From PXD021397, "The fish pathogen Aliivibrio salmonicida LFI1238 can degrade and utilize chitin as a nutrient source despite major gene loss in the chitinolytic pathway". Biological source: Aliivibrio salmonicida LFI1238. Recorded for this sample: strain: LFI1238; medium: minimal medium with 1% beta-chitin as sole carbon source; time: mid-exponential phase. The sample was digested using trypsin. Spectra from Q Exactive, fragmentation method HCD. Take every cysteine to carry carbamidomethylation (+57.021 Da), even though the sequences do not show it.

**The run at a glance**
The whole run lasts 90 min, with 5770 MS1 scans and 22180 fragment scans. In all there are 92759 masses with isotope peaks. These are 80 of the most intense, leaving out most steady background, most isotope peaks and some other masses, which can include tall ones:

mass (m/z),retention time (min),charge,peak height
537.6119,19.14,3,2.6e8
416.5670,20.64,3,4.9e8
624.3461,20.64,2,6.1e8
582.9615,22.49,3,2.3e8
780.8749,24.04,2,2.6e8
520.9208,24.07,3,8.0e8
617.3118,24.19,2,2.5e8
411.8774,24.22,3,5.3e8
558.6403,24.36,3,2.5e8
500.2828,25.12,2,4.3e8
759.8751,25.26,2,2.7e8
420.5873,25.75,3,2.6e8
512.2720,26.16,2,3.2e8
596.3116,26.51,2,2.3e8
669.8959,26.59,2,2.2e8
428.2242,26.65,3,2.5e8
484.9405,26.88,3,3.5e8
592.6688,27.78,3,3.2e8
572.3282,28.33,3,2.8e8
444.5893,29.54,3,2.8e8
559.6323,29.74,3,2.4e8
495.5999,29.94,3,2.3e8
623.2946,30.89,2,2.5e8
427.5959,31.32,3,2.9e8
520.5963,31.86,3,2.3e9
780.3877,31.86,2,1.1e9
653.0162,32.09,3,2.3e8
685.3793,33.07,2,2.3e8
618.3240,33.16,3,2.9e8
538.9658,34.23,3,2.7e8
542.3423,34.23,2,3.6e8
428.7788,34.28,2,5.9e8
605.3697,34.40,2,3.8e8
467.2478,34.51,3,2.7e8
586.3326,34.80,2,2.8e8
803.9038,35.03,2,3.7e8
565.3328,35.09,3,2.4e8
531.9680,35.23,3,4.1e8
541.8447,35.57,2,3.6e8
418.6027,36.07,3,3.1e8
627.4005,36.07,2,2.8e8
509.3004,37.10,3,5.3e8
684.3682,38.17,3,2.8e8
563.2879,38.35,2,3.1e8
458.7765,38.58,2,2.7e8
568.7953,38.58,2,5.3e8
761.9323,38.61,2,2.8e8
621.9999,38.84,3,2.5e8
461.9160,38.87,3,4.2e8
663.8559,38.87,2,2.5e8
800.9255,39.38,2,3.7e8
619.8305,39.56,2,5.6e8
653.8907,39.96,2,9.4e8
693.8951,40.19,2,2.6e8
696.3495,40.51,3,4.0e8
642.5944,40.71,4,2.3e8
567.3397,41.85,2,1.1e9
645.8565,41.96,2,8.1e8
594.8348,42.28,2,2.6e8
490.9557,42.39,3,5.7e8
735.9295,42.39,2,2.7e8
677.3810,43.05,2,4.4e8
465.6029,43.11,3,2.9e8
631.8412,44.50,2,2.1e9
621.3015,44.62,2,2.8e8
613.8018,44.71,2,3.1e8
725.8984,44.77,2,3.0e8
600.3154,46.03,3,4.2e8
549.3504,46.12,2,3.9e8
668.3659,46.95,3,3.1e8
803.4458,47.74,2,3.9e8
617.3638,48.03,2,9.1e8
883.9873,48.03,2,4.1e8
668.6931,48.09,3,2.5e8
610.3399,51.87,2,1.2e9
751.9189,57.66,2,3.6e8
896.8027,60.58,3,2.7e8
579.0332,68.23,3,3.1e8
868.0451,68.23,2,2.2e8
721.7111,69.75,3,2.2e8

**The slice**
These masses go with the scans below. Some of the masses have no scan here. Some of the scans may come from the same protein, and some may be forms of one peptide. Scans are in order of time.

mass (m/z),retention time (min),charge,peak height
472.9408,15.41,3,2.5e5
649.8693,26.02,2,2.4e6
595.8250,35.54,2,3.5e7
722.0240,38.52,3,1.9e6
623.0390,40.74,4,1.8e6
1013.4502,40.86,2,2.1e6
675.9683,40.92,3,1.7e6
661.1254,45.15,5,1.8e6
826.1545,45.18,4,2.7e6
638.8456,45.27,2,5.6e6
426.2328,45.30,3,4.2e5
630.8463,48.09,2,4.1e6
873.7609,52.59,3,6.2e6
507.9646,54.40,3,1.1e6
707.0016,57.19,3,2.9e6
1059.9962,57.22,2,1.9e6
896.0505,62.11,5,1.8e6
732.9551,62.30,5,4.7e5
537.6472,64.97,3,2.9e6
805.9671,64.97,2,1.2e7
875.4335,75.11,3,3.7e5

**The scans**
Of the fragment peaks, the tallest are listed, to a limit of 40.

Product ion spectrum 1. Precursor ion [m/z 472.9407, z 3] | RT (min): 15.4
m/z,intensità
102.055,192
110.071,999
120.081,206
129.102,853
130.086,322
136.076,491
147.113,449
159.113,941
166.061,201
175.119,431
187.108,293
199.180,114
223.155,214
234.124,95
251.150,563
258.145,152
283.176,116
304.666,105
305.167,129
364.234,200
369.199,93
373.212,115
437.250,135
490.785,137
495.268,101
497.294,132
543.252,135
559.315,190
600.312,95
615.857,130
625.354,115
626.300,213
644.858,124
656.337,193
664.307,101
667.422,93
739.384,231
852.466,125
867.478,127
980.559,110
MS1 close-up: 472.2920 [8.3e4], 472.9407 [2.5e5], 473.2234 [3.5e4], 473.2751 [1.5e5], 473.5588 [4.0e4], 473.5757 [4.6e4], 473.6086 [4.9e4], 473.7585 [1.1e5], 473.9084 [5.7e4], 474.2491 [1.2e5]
Proposed sequence: SVIHLIEQGHRK
Assignment confidence: very high, 99%
Source protein: HTH-type transcriptional regulator GalR (galR, B6ELX3)
Fragment annotation: immonium E 102.055; immonium H 110.071; y1-H2O 129.102; y1-NH3 130.086; y1 147.113; a2 159.113; b2 187.108; internal-IH-CO 223.155; internal-IH 251.150; y5-NH3 2+ 304.666; internal-IHL 364.234; y9 3+ 373.212; b4 437.250; y8 2+ 490.785; y4 497.294; y9 2+ 559.315; y10 2+ 615.857; y5 625.354; y7 867.478; y8 980.559

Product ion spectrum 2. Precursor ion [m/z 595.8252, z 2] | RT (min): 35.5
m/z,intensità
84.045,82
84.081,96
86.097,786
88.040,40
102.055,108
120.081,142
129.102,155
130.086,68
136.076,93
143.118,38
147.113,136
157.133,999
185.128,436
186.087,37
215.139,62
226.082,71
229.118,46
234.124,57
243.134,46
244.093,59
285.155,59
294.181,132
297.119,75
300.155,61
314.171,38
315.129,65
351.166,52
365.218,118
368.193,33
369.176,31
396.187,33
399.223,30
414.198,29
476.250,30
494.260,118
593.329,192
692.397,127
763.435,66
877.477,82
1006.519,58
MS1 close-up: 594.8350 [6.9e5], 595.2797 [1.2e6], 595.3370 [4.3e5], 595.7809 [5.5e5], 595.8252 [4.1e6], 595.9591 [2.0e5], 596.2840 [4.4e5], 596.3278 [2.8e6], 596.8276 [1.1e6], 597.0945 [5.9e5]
Proposed sequence: ALENAVVEAFK
Assignment confidence: very high, 99%
Source protein: Regulator of ribonuclease activity B (rraB, B6EMS8)
Fragment annotation: immonium E-H2O 84.045; immonium K-NH3 84.081; immonium L/I 86.097; immonium E 102.055; immonium F 120.081; y1-H2O 129.102; y1-NH3 130.086; y1 147.113; a2 157.133; b2 185.128; internal-NA 186.087; internal-LE-CO 215.139; internal-EN-H2O 226.082; internal-VE 229.118; internal-LE 243.134; internal-EN 244.093; internal-NAV 285.155; y2 294.181; internal-ENA-H2O 297.119; internal-VEA 300.155; b3 314.171; internal-ENA 315.129; y3 365.218; internal-AVVE 399.223; internal-ENAV 414.198; y4-H2O 476.250; y4 494.260; y5 593.329; y6 692.397; y7 763.435; y8 877.477; y9 1006.519

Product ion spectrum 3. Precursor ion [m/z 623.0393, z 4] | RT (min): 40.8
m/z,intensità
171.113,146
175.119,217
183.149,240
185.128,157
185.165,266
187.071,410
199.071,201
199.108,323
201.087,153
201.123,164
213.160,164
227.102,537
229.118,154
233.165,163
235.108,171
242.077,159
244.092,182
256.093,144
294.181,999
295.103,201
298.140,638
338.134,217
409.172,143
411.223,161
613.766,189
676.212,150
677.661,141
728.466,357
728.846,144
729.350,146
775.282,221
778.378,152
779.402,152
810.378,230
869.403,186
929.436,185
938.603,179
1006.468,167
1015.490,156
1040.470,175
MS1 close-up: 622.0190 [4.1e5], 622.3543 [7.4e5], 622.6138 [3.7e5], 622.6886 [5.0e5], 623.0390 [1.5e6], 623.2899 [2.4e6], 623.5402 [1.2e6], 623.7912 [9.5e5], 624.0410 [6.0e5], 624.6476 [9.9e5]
Proposed sequence: ADGSEPEALYAIEHHLM[Oxidation]AEDFK
Assignment confidence: high, 90%
Source protein: Regulator of ribonuclease activity B (rraB, B6EMS8)
Fragment annotation: b2 187.071; b3 244.092; y2 294.181; internal-PEA 298.140; internal-PEAL 411.223; y12 2+ 728.846; y12 2+ isotope 729.350; y13-CH4SO 2+ 778.378; y13 2+ 810.378; y7 869.403; y8 1006.468; y17 2+ 1015.490

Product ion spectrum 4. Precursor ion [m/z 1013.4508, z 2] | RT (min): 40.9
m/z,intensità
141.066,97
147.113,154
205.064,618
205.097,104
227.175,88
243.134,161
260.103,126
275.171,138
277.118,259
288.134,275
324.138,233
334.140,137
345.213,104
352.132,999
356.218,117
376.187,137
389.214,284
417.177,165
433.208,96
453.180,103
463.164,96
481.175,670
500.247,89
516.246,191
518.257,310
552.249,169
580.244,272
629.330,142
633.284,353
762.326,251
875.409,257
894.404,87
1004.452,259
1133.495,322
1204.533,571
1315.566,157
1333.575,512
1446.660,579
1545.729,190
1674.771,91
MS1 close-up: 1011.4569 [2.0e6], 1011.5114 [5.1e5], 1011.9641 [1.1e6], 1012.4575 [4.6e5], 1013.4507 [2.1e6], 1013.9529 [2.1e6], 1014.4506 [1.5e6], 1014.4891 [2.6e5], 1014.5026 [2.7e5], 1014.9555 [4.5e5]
Proposed sequence: M[Oxidation]GFEVLEAEELEDENGAK
Assignment confidence: very high, 99%
Source protein: Regulator of ribonuclease activity B (rraB, B6EMS8)
Fragment annotation: b2-CH4SO 141.066; y1 147.113; b2 205.064; internal-GF 205.097; internal-LE 243.134; y3 275.171; internal-FE 277.118; b3-CH4SO 288.134; a3 324.138; internal-GFE 334.140; b3 352.132; internal-FEV 376.187; y4 389.214; b4-CH4SO 417.177; internal-GFEV 433.208; a4 453.180; b4-H2O 463.164; b4 481.175; y5-H2O 500.247; b5-CH4SO 516.246; y5 518.257; a5 552.249; b5 580.244; b6-CH4SO 629.330; y6 633.284; y7 762.326; y8 875.409; y9 1004.452; y10 1133.495; y11 1204.533; y12-H2O 1315.566; y12 1333.575; y13 1446.660; y14 1545.729; y15 1674.771

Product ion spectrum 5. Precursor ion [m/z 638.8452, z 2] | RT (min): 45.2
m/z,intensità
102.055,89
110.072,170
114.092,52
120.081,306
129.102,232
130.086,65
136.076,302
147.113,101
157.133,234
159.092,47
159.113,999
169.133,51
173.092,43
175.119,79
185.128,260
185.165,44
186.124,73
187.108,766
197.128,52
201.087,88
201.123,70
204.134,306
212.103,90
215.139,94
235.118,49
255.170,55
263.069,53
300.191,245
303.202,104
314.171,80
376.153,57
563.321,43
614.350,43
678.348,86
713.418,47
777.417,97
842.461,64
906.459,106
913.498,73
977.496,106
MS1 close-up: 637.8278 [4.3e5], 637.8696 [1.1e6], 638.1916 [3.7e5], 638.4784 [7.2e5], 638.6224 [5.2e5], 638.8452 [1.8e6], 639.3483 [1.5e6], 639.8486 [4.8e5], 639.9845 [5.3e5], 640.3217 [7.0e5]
Proposed sequence: SVLAEVDM[Oxidation]LVGK
Assignment confidence: very high, 99%
Source protein: Chromosome partition protein MukE (mukE, B6ERZ8)
Fragment annotation: immonium E 102.055; y1-H2O 129.102; y1-NH3 130.086; y1 147.113; internal-LA-CO 157.133; a2 159.113; internal-AE-CO 173.092; internal-LA 185.128; y2-H2O 186.124; b2 187.108; internal-AE 201.087; y2 204.134; internal-DM[Oxidation] 263.069; b3 300.191; y3 303.202; internal-LAE 314.171; internal-DM[Oxidation]L 376.153; y5 563.321; y6-CH4SO 614.350; y6 678.348; y7-CH4SO 713.418; y7 777.417; y8-CH4SO 842.461; y8 906.459; y9-CH4SO 913.498; y9 977.496

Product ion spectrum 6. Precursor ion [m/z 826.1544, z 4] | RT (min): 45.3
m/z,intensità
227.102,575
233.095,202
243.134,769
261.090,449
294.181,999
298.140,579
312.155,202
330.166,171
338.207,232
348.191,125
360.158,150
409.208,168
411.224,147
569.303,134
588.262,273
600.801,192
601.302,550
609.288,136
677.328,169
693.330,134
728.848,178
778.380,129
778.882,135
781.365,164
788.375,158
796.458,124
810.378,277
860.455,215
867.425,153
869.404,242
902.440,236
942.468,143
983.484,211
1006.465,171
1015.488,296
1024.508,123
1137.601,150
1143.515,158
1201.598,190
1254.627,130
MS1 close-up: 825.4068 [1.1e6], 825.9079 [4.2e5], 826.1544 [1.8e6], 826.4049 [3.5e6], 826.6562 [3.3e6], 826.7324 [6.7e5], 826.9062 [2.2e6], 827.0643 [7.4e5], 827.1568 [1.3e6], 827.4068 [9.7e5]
Compared with scan 3, this peptide measures about 812.46 Da heavier. The peaks in common include scan 3's y2, y7, y8, y12 2+, y13 2+ and y17 2+.
Proposed sequence: EIIESLKADGSEPEALYAIEHHLM[Oxidation]AEDFK
Assignment confidence: high, 90%
Source protein: Regulator of ribonuclease activity B (rraB, B6EMS8)
Fragment annotation: internal-EP 227.102; b2 243.134; y2 294.181; internal-PEA 298.140; internal-IES-H2O 312.155; internal-IES 330.166; b3-H2O 338.207; internal-ALY 348.191; y3 409.208; internal-PEAL 411.224; y5 609.288; y17 3+ 677.328; y11 2+ 693.330; y12 2+ 728.848; y13-CH4SO 2+ 778.380; y13-CH4SO 2+ isotope 778.882; y13 2+ 810.378; y7 869.404; y15 2+ 902.440; y8-CH4SO 942.468; y17-CH4SO 2+ 983.484; y8 1006.465; y17 2+ 1015.488; y9 1143.515; b12-H2O 1254.627

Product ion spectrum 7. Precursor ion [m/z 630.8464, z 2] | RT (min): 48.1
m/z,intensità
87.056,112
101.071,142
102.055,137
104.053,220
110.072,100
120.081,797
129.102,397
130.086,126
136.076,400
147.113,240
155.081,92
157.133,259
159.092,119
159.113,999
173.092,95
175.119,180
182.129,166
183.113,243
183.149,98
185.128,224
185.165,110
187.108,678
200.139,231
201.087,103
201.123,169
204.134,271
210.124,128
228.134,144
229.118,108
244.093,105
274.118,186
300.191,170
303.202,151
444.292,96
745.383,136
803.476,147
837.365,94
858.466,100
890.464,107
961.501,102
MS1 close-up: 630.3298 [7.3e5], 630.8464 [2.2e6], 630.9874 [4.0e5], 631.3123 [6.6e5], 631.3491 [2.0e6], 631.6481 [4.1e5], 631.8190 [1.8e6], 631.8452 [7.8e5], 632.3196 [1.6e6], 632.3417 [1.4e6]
Against scan 5, the neutral mass is about 16.00 Da lighter. Recurring here: scan 5's b2, b3, y1, y2 and y3. Moved by the same mass: that scan's y8 to 890.464, y9 to 961.501.
Proposed sequence: SVLAEVDMLVGK
Assignment confidence: very high, 99%
Source protein: Chromosome partition protein MukE (mukE, B6ERZ8)
Fragment annotation: immonium E 102.055; immonium M 104.053; y1-H2O 129.102; y1-NH3 130.086; y1 147.113; a2 159.113; b2 187.108; y2 204.134; b3 300.191; y3 303.202; y8 890.464; y9 961.501

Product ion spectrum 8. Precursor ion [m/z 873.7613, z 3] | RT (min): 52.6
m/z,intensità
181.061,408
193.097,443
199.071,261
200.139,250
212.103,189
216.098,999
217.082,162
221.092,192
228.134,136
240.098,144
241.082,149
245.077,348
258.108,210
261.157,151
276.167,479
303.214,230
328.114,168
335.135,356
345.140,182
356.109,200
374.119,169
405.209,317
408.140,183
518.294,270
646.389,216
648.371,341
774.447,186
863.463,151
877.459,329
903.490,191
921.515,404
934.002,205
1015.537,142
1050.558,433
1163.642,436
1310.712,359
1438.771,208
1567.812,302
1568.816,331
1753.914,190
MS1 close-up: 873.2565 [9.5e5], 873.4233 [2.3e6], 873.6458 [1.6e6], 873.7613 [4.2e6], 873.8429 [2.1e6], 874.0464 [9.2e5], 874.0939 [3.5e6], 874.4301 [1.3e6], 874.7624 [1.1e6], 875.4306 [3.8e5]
Proposed sequence: SQEDEYLSVEQFLEFQKIETR selected as M+1
Assignment confidence: very high, 99%
Source protein: Regulator of ribonuclease activity B (rraB, B6EMS8)
Fragment annotation: b2-NH3 199.071; b2 216.098; internal-ED-CO 217.082; internal-QE-H2O 240.098; internal-ED 245.077; internal-QE 258.108; y2 276.167; b3-NH3 328.114; b3 345.140; internal-EDE-H2O 356.109; internal-EDE 374.119; y3 405.209; internal-DEY 408.140; y4 518.294; y5 646.389; y6 774.447; y14 2+ 877.459; y7 921.515; y15 2+ 934.002; y16 2+ 1015.537; y8 1050.558; y9 1163.642; y10 1310.712; y11 1438.771; y12 1567.812; y12 isotope 1568.816; y14 1753.914

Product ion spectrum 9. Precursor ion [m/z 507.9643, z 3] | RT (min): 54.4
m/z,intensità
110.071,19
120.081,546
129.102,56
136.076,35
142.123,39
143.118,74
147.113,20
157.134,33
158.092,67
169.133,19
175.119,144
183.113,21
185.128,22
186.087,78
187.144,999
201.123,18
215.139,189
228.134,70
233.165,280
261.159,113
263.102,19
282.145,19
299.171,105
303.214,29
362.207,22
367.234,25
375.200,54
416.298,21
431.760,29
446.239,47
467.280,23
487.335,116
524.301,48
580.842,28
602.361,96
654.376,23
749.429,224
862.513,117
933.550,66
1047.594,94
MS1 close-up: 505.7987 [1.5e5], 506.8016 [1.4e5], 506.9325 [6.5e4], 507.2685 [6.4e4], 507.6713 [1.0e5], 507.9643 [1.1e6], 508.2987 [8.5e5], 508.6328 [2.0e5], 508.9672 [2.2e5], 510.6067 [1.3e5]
Proposed sequence: TLFLNALFDAIKR
Assignment confidence: very high, 99%
Source protein: AAA+ ATPase domain-containing protein (VSAL_II0743, B6ES13)
Fragment annotation: immonium F 120.081; internal-AL-CO 157.134; y1-NH3 158.092; y1 175.119; internal-AL 185.128; internal-NA 186.087; a2 187.144; b2 215.139; internal-LN 228.134; internal-LF-CO 233.165; internal-LF 261.159; internal-FD 263.102; internal-LNA 299.171; y2 303.214; b3 362.207; internal-FLN 375.200; y3 416.298; y7 2+ 431.760; internal-FLNA 446.239; y8 2+ 467.280; y4 487.335; y9 2+ 524.301; y10 2+ 580.842; y5 602.361; y11 2+ 654.376; y6 749.429; y7 862.513; y8 933.550; y9 1047.594

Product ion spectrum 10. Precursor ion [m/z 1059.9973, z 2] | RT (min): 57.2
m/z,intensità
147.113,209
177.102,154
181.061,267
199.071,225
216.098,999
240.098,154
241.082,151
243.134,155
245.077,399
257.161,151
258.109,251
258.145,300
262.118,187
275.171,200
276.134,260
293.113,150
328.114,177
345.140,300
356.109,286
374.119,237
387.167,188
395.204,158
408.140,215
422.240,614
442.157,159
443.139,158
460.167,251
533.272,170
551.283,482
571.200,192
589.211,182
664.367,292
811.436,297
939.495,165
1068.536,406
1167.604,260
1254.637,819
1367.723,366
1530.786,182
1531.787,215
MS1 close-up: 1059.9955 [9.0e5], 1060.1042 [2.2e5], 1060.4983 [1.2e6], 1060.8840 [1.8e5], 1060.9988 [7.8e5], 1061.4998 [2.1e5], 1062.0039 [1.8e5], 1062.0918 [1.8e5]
Proposed sequence: SQEDEYLSVEQFLEFQK
Assignment confidence: very high, 99%
Source protein: Regulator of ribonuclease activity B (rraB, B6EMS8)
Fragment annotation: y1 147.113; b2-NH3 199.071; b2 216.098; internal-QE-H2O 240.098; internal-LE 243.134; internal-ED 245.077; y2-H2O 257.161; internal-QE 258.109; y2-NH3 258.145; y2 275.171; internal-QF 276.134; internal-EY 293.113; b3-NH3 328.114; b3 345.140; internal-EDE-H2O 356.109; internal-EDE 374.119; internal-DEY 408.140; y3 422.240; b4-H2O 442.157; b4-NH3 443.139; b4 460.167; y4-H2O 533.272; y4 551.283; b5-H2O 571.200; b5 589.211; y5 664.367; y6 811.436; y7 939.495; y8 1068.536; y9 1167.604; y10 1254.637; y11 1367.723; y12 1530.786; y12 isotope 1531.787

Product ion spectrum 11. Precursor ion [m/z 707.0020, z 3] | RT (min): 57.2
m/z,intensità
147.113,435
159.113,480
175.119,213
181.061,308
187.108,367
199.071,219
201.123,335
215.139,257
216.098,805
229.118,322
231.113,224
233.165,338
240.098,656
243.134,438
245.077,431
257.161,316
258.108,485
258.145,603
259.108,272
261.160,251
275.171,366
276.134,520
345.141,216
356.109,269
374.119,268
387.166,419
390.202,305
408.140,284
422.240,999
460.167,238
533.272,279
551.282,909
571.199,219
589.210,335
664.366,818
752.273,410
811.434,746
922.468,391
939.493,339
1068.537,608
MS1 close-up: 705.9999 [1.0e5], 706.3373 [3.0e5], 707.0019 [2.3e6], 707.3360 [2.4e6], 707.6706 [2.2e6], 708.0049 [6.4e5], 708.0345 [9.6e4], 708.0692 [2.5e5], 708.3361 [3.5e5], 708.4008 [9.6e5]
Same neutral mass as scan 10, at another charge and at about the same time. Shared peaks include scan 10's y1, y2, y3, y4, y5, y6, y7 and y8.
Proposed sequence: SQEDEYLSVEQFLEFQK
Assignment confidence: very high, 99%
Source protein: Regulator of ribonuclease activity B (rraB, B6EMS8)
Fragment annotation: y1 147.113; internal-SV-CO 159.113; internal-SV 187.108; b2-NH3 199.071; internal-LS 201.123; internal-LE-CO 215.139; b2 216.098; internal-VE 229.118; internal-FL-CO 233.165; internal-QE-H2O 240.098; internal-LE 243.134; internal-ED 245.077; y2-H2O 257.161; internal-QE 258.108; y2-NH3 258.145; internal-FL 261.160; y2 275.171; internal-QF 276.134; b3 345.141; internal-EDE-H2O 356.109; internal-EDE 374.119; internal-FLE 390.202; internal-DEY 408.140; y3 422.240; b4 460.167; y4-H2O 533.272; y4 551.282; b5-H2O 571.199; b5 589.210; y5 664.366; b6 752.273; y6 811.434; y7-NH3 922.468; y7 939.493; y8 1068.537

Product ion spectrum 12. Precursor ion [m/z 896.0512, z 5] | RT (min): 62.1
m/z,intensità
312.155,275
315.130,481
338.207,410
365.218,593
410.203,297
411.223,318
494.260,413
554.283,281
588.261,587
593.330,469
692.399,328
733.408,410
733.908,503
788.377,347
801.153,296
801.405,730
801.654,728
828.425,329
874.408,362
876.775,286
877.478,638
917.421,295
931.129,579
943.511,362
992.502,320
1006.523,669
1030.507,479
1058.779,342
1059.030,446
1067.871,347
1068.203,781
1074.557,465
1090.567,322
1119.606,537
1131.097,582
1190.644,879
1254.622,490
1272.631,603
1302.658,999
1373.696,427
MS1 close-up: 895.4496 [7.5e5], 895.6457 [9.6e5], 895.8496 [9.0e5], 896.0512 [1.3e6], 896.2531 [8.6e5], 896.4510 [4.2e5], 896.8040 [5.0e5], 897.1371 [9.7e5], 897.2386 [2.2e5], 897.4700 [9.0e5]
Proposed sequence: EIIESLKADGSEPEALYAIEHHLM[Oxidation]AEDFKALENAVVEAFK selected as M+3
Assignment confidence: high, 90%
Source protein: Regulator of ribonuclease activity B (rraB, B6EMS8)
Fragment annotation: internal-ENA 315.130; b3-H2O 338.207; y3 365.218; internal-PEAL 411.223; y4 494.260; b5-H2O 554.283; y5 593.330; y6 692.399; y13 2+ 733.408; y13 2+ isotope 733.908; y23 3+ 876.775; y8 877.478; y24 3+ 931.129; y26 3+ 992.502; y9 1006.523; y28 3+ 1067.871; y28 3+ isotope 1068.203; y10 1119.606; y11 1190.644; b12-H2O 1254.622; b12 1272.631

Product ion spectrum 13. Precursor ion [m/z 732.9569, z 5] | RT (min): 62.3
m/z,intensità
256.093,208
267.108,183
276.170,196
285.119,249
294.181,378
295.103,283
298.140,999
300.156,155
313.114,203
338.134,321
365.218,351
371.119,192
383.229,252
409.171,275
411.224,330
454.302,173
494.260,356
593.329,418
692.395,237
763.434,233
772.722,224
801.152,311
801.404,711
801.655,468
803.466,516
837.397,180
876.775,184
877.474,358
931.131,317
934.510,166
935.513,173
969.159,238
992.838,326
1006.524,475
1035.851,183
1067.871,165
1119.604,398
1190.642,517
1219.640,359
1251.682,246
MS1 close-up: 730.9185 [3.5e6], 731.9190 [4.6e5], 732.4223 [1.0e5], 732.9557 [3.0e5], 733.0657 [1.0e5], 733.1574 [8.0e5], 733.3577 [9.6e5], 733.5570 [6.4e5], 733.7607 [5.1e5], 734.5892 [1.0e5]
Compared with scan 2, this peptide measures about 2470.11 Da heavier. The peaks in common include scan 2's y2, y3, y4, y5, y6, y7, y8 and y9.
Proposed sequence: ADGSEPEALYAIEHHLM[Oxidation]AEDFKALENAVVEAFK
Assignment confidence: high, 90%
Source protein: Regulator of ribonuclease activity B (rraB, B6EMS8)
Fragment annotation: y2-H2O 276.170; y2 294.181; internal-PEA 298.140; internal-VEA 300.156; b4-H2O 313.114; y3 365.218; internal-PEAL 411.224; y4 494.260; y5 593.329; y6 692.395; y7 763.434; y23 3+ 876.775; y8 877.474; y24 3+ 931.131; y9 1006.524; y28 3+ 1067.871; y10 1119.604; y11 1190.642

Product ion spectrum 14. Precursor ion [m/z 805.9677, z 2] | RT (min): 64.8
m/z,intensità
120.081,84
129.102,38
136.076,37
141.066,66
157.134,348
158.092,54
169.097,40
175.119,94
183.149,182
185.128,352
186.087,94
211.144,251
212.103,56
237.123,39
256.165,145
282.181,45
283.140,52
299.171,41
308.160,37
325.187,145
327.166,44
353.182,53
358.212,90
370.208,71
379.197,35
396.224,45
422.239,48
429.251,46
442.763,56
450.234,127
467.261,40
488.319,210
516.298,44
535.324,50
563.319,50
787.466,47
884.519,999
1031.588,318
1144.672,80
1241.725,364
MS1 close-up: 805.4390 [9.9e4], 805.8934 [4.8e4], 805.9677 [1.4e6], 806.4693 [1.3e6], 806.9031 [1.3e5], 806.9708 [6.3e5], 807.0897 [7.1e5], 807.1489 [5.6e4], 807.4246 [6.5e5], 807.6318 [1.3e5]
Proposed sequence: AIANPLFPALDSLLR
Assignment confidence: very high, 99%
Source protein: Chromosome partition protein MukE (mukE, B6ERZ8)
Fragment annotation: immonium F 120.081; a2 157.134; y1-NH3 158.092; internal-PA 169.097; y1 175.119; internal-PL-CO 183.149; b2 185.128; internal-AN 186.087; internal-PL 211.144; internal-NP 212.103; b3 256.165; internal-PAL 282.181; internal-ANP 283.140; internal-IAN 299.171; internal-NPL 325.187; b4-NH3 353.182; internal-PLF 358.212; b4 370.208; internal-IANP 396.224; internal-LFPA 429.251; y8 2+ 442.763; b5-NH3 450.234; b5 467.261; y4 488.319; y9 2+ 516.298; b6-NH3 563.319; y7 787.466; y8 884.519; y9 1031.588; y10 1144.672; y11 1241.725

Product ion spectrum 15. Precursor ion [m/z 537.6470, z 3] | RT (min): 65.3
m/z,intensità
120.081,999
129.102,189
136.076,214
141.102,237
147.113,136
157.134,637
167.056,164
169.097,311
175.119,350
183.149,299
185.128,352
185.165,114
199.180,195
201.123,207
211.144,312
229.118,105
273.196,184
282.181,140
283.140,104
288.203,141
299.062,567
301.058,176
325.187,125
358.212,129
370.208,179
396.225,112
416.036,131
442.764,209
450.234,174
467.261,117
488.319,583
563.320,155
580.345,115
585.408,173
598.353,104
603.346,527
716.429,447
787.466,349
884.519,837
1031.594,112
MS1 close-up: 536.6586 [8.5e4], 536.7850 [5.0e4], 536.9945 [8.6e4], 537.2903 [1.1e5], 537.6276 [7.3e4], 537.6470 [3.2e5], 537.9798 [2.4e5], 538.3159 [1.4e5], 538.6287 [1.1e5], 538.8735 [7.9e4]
Same neutral mass as scan 14, in a different charge state and at about the same time. Shared peaks include that scan's b4, b5, y1, y4, y7, y8, y8 2+ and y9.
Proposed sequence: AIANPLFPALDSLLR
Assignment confidence: very high, 99%
Source protein: Chromosome partition protein MukE (mukE, B6ERZ8)
Fragment annotation: immonium F 120.081; internal-PA-CO 141.102; a2 157.134; internal-PA 169.097; y1 175.119; internal-PL-CO 183.149; b2 185.128; internal-SL 201.123; internal-PL 211.144; internal-LD 229.118; internal-PAL 282.181; internal-ANP 283.140; y2 288.203; internal-NPL 325.187; internal-PLF 358.212; b4 370.208; internal-IANP 396.225; y8 2+ 442.764; b5-NH3 450.234; b5 467.261; y4 488.319; b6-NH3 563.320; b6 580.345; y5 603.346; y6 716.429; y7 787.466; y8 884.519; y9 1031.594

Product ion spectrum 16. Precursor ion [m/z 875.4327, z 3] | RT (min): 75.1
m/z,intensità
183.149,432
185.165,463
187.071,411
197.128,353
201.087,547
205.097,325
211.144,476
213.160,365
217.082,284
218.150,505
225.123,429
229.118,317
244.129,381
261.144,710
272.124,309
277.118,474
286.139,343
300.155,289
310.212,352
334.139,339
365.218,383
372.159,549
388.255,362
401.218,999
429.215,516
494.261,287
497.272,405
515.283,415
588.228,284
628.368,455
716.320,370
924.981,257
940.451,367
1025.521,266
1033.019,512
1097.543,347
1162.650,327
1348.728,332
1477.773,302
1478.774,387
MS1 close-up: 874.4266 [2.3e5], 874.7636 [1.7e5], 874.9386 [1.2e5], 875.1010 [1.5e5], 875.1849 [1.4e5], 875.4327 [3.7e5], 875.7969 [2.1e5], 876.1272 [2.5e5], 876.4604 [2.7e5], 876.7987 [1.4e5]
Proposed sequence: no peptide assigned

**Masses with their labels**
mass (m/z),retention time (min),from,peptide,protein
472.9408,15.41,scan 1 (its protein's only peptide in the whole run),SVIHLIEQGHRK,galR (rests on one peptide)
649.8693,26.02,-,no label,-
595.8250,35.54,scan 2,ALENAVVEAFK,rraB
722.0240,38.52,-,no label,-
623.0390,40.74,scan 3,ADGSEPEALYAIEHHLM[Oxidation]AEDFK,rraB
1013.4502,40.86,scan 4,M[Oxidation]GFEVLEAEELEDENGAK,rraB
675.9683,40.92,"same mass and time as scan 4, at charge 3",M[Oxidation]GFEVLEAEELEDENGAK,rraB
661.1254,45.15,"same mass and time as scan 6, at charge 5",EIIESLKADGSEPEALYAIEHHLM[Oxidation]AEDFK,rraB
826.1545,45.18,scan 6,EIIESLKADGSEPEALYAIEHHLM[Oxidation]AEDFK,rraB
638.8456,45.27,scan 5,SVLAEVDM[Oxidation]LVGK,mukE
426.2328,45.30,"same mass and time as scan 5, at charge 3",SVLAEVDM[Oxidation]LVGK,mukE
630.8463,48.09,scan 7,SVLAEVDMLVGK,mukE
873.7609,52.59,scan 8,SQEDEYLSVEQFLEFQKIETR selected as M+1,rraB
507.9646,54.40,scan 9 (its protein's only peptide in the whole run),TLFLNALFDAIKR,AAA+ ATPase domain-containing protein (B6ES13) (rests on one peptide)
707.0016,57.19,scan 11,SQEDEYLSVEQFLEFQK,rraB
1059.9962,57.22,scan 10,SQEDEYLSVEQFLEFQK,rraB
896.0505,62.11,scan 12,EIIESLKADGSEPEALYAIEHHLM[Oxidation]AEDFKALENAVVEAFK selected as M+3,rraB
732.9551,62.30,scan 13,ADGSEPEALYAIEHHLM[Oxidation]AEDFKALENAVVEAFK,rraB
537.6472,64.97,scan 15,AIANPLFPALDSLLR,mukE
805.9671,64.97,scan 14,AIANPLFPALDSLLR,mukE
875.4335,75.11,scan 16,no label,-

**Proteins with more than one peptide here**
- Scans 2, 3, 4, 6, 8, 10, 11, 12 and 13: 8 peptides of Regulator of ribonuclease activity B (rraB, B6EMS8). These scans cover residues 2-80 of its 138 residues.
- Scans 5, 7, 14 and 15: 2 peptides of Chromosome partition protein MukE (mukE, B6ERZ8). These scans cover residues 8-22 and 77-88 of its 238 residues.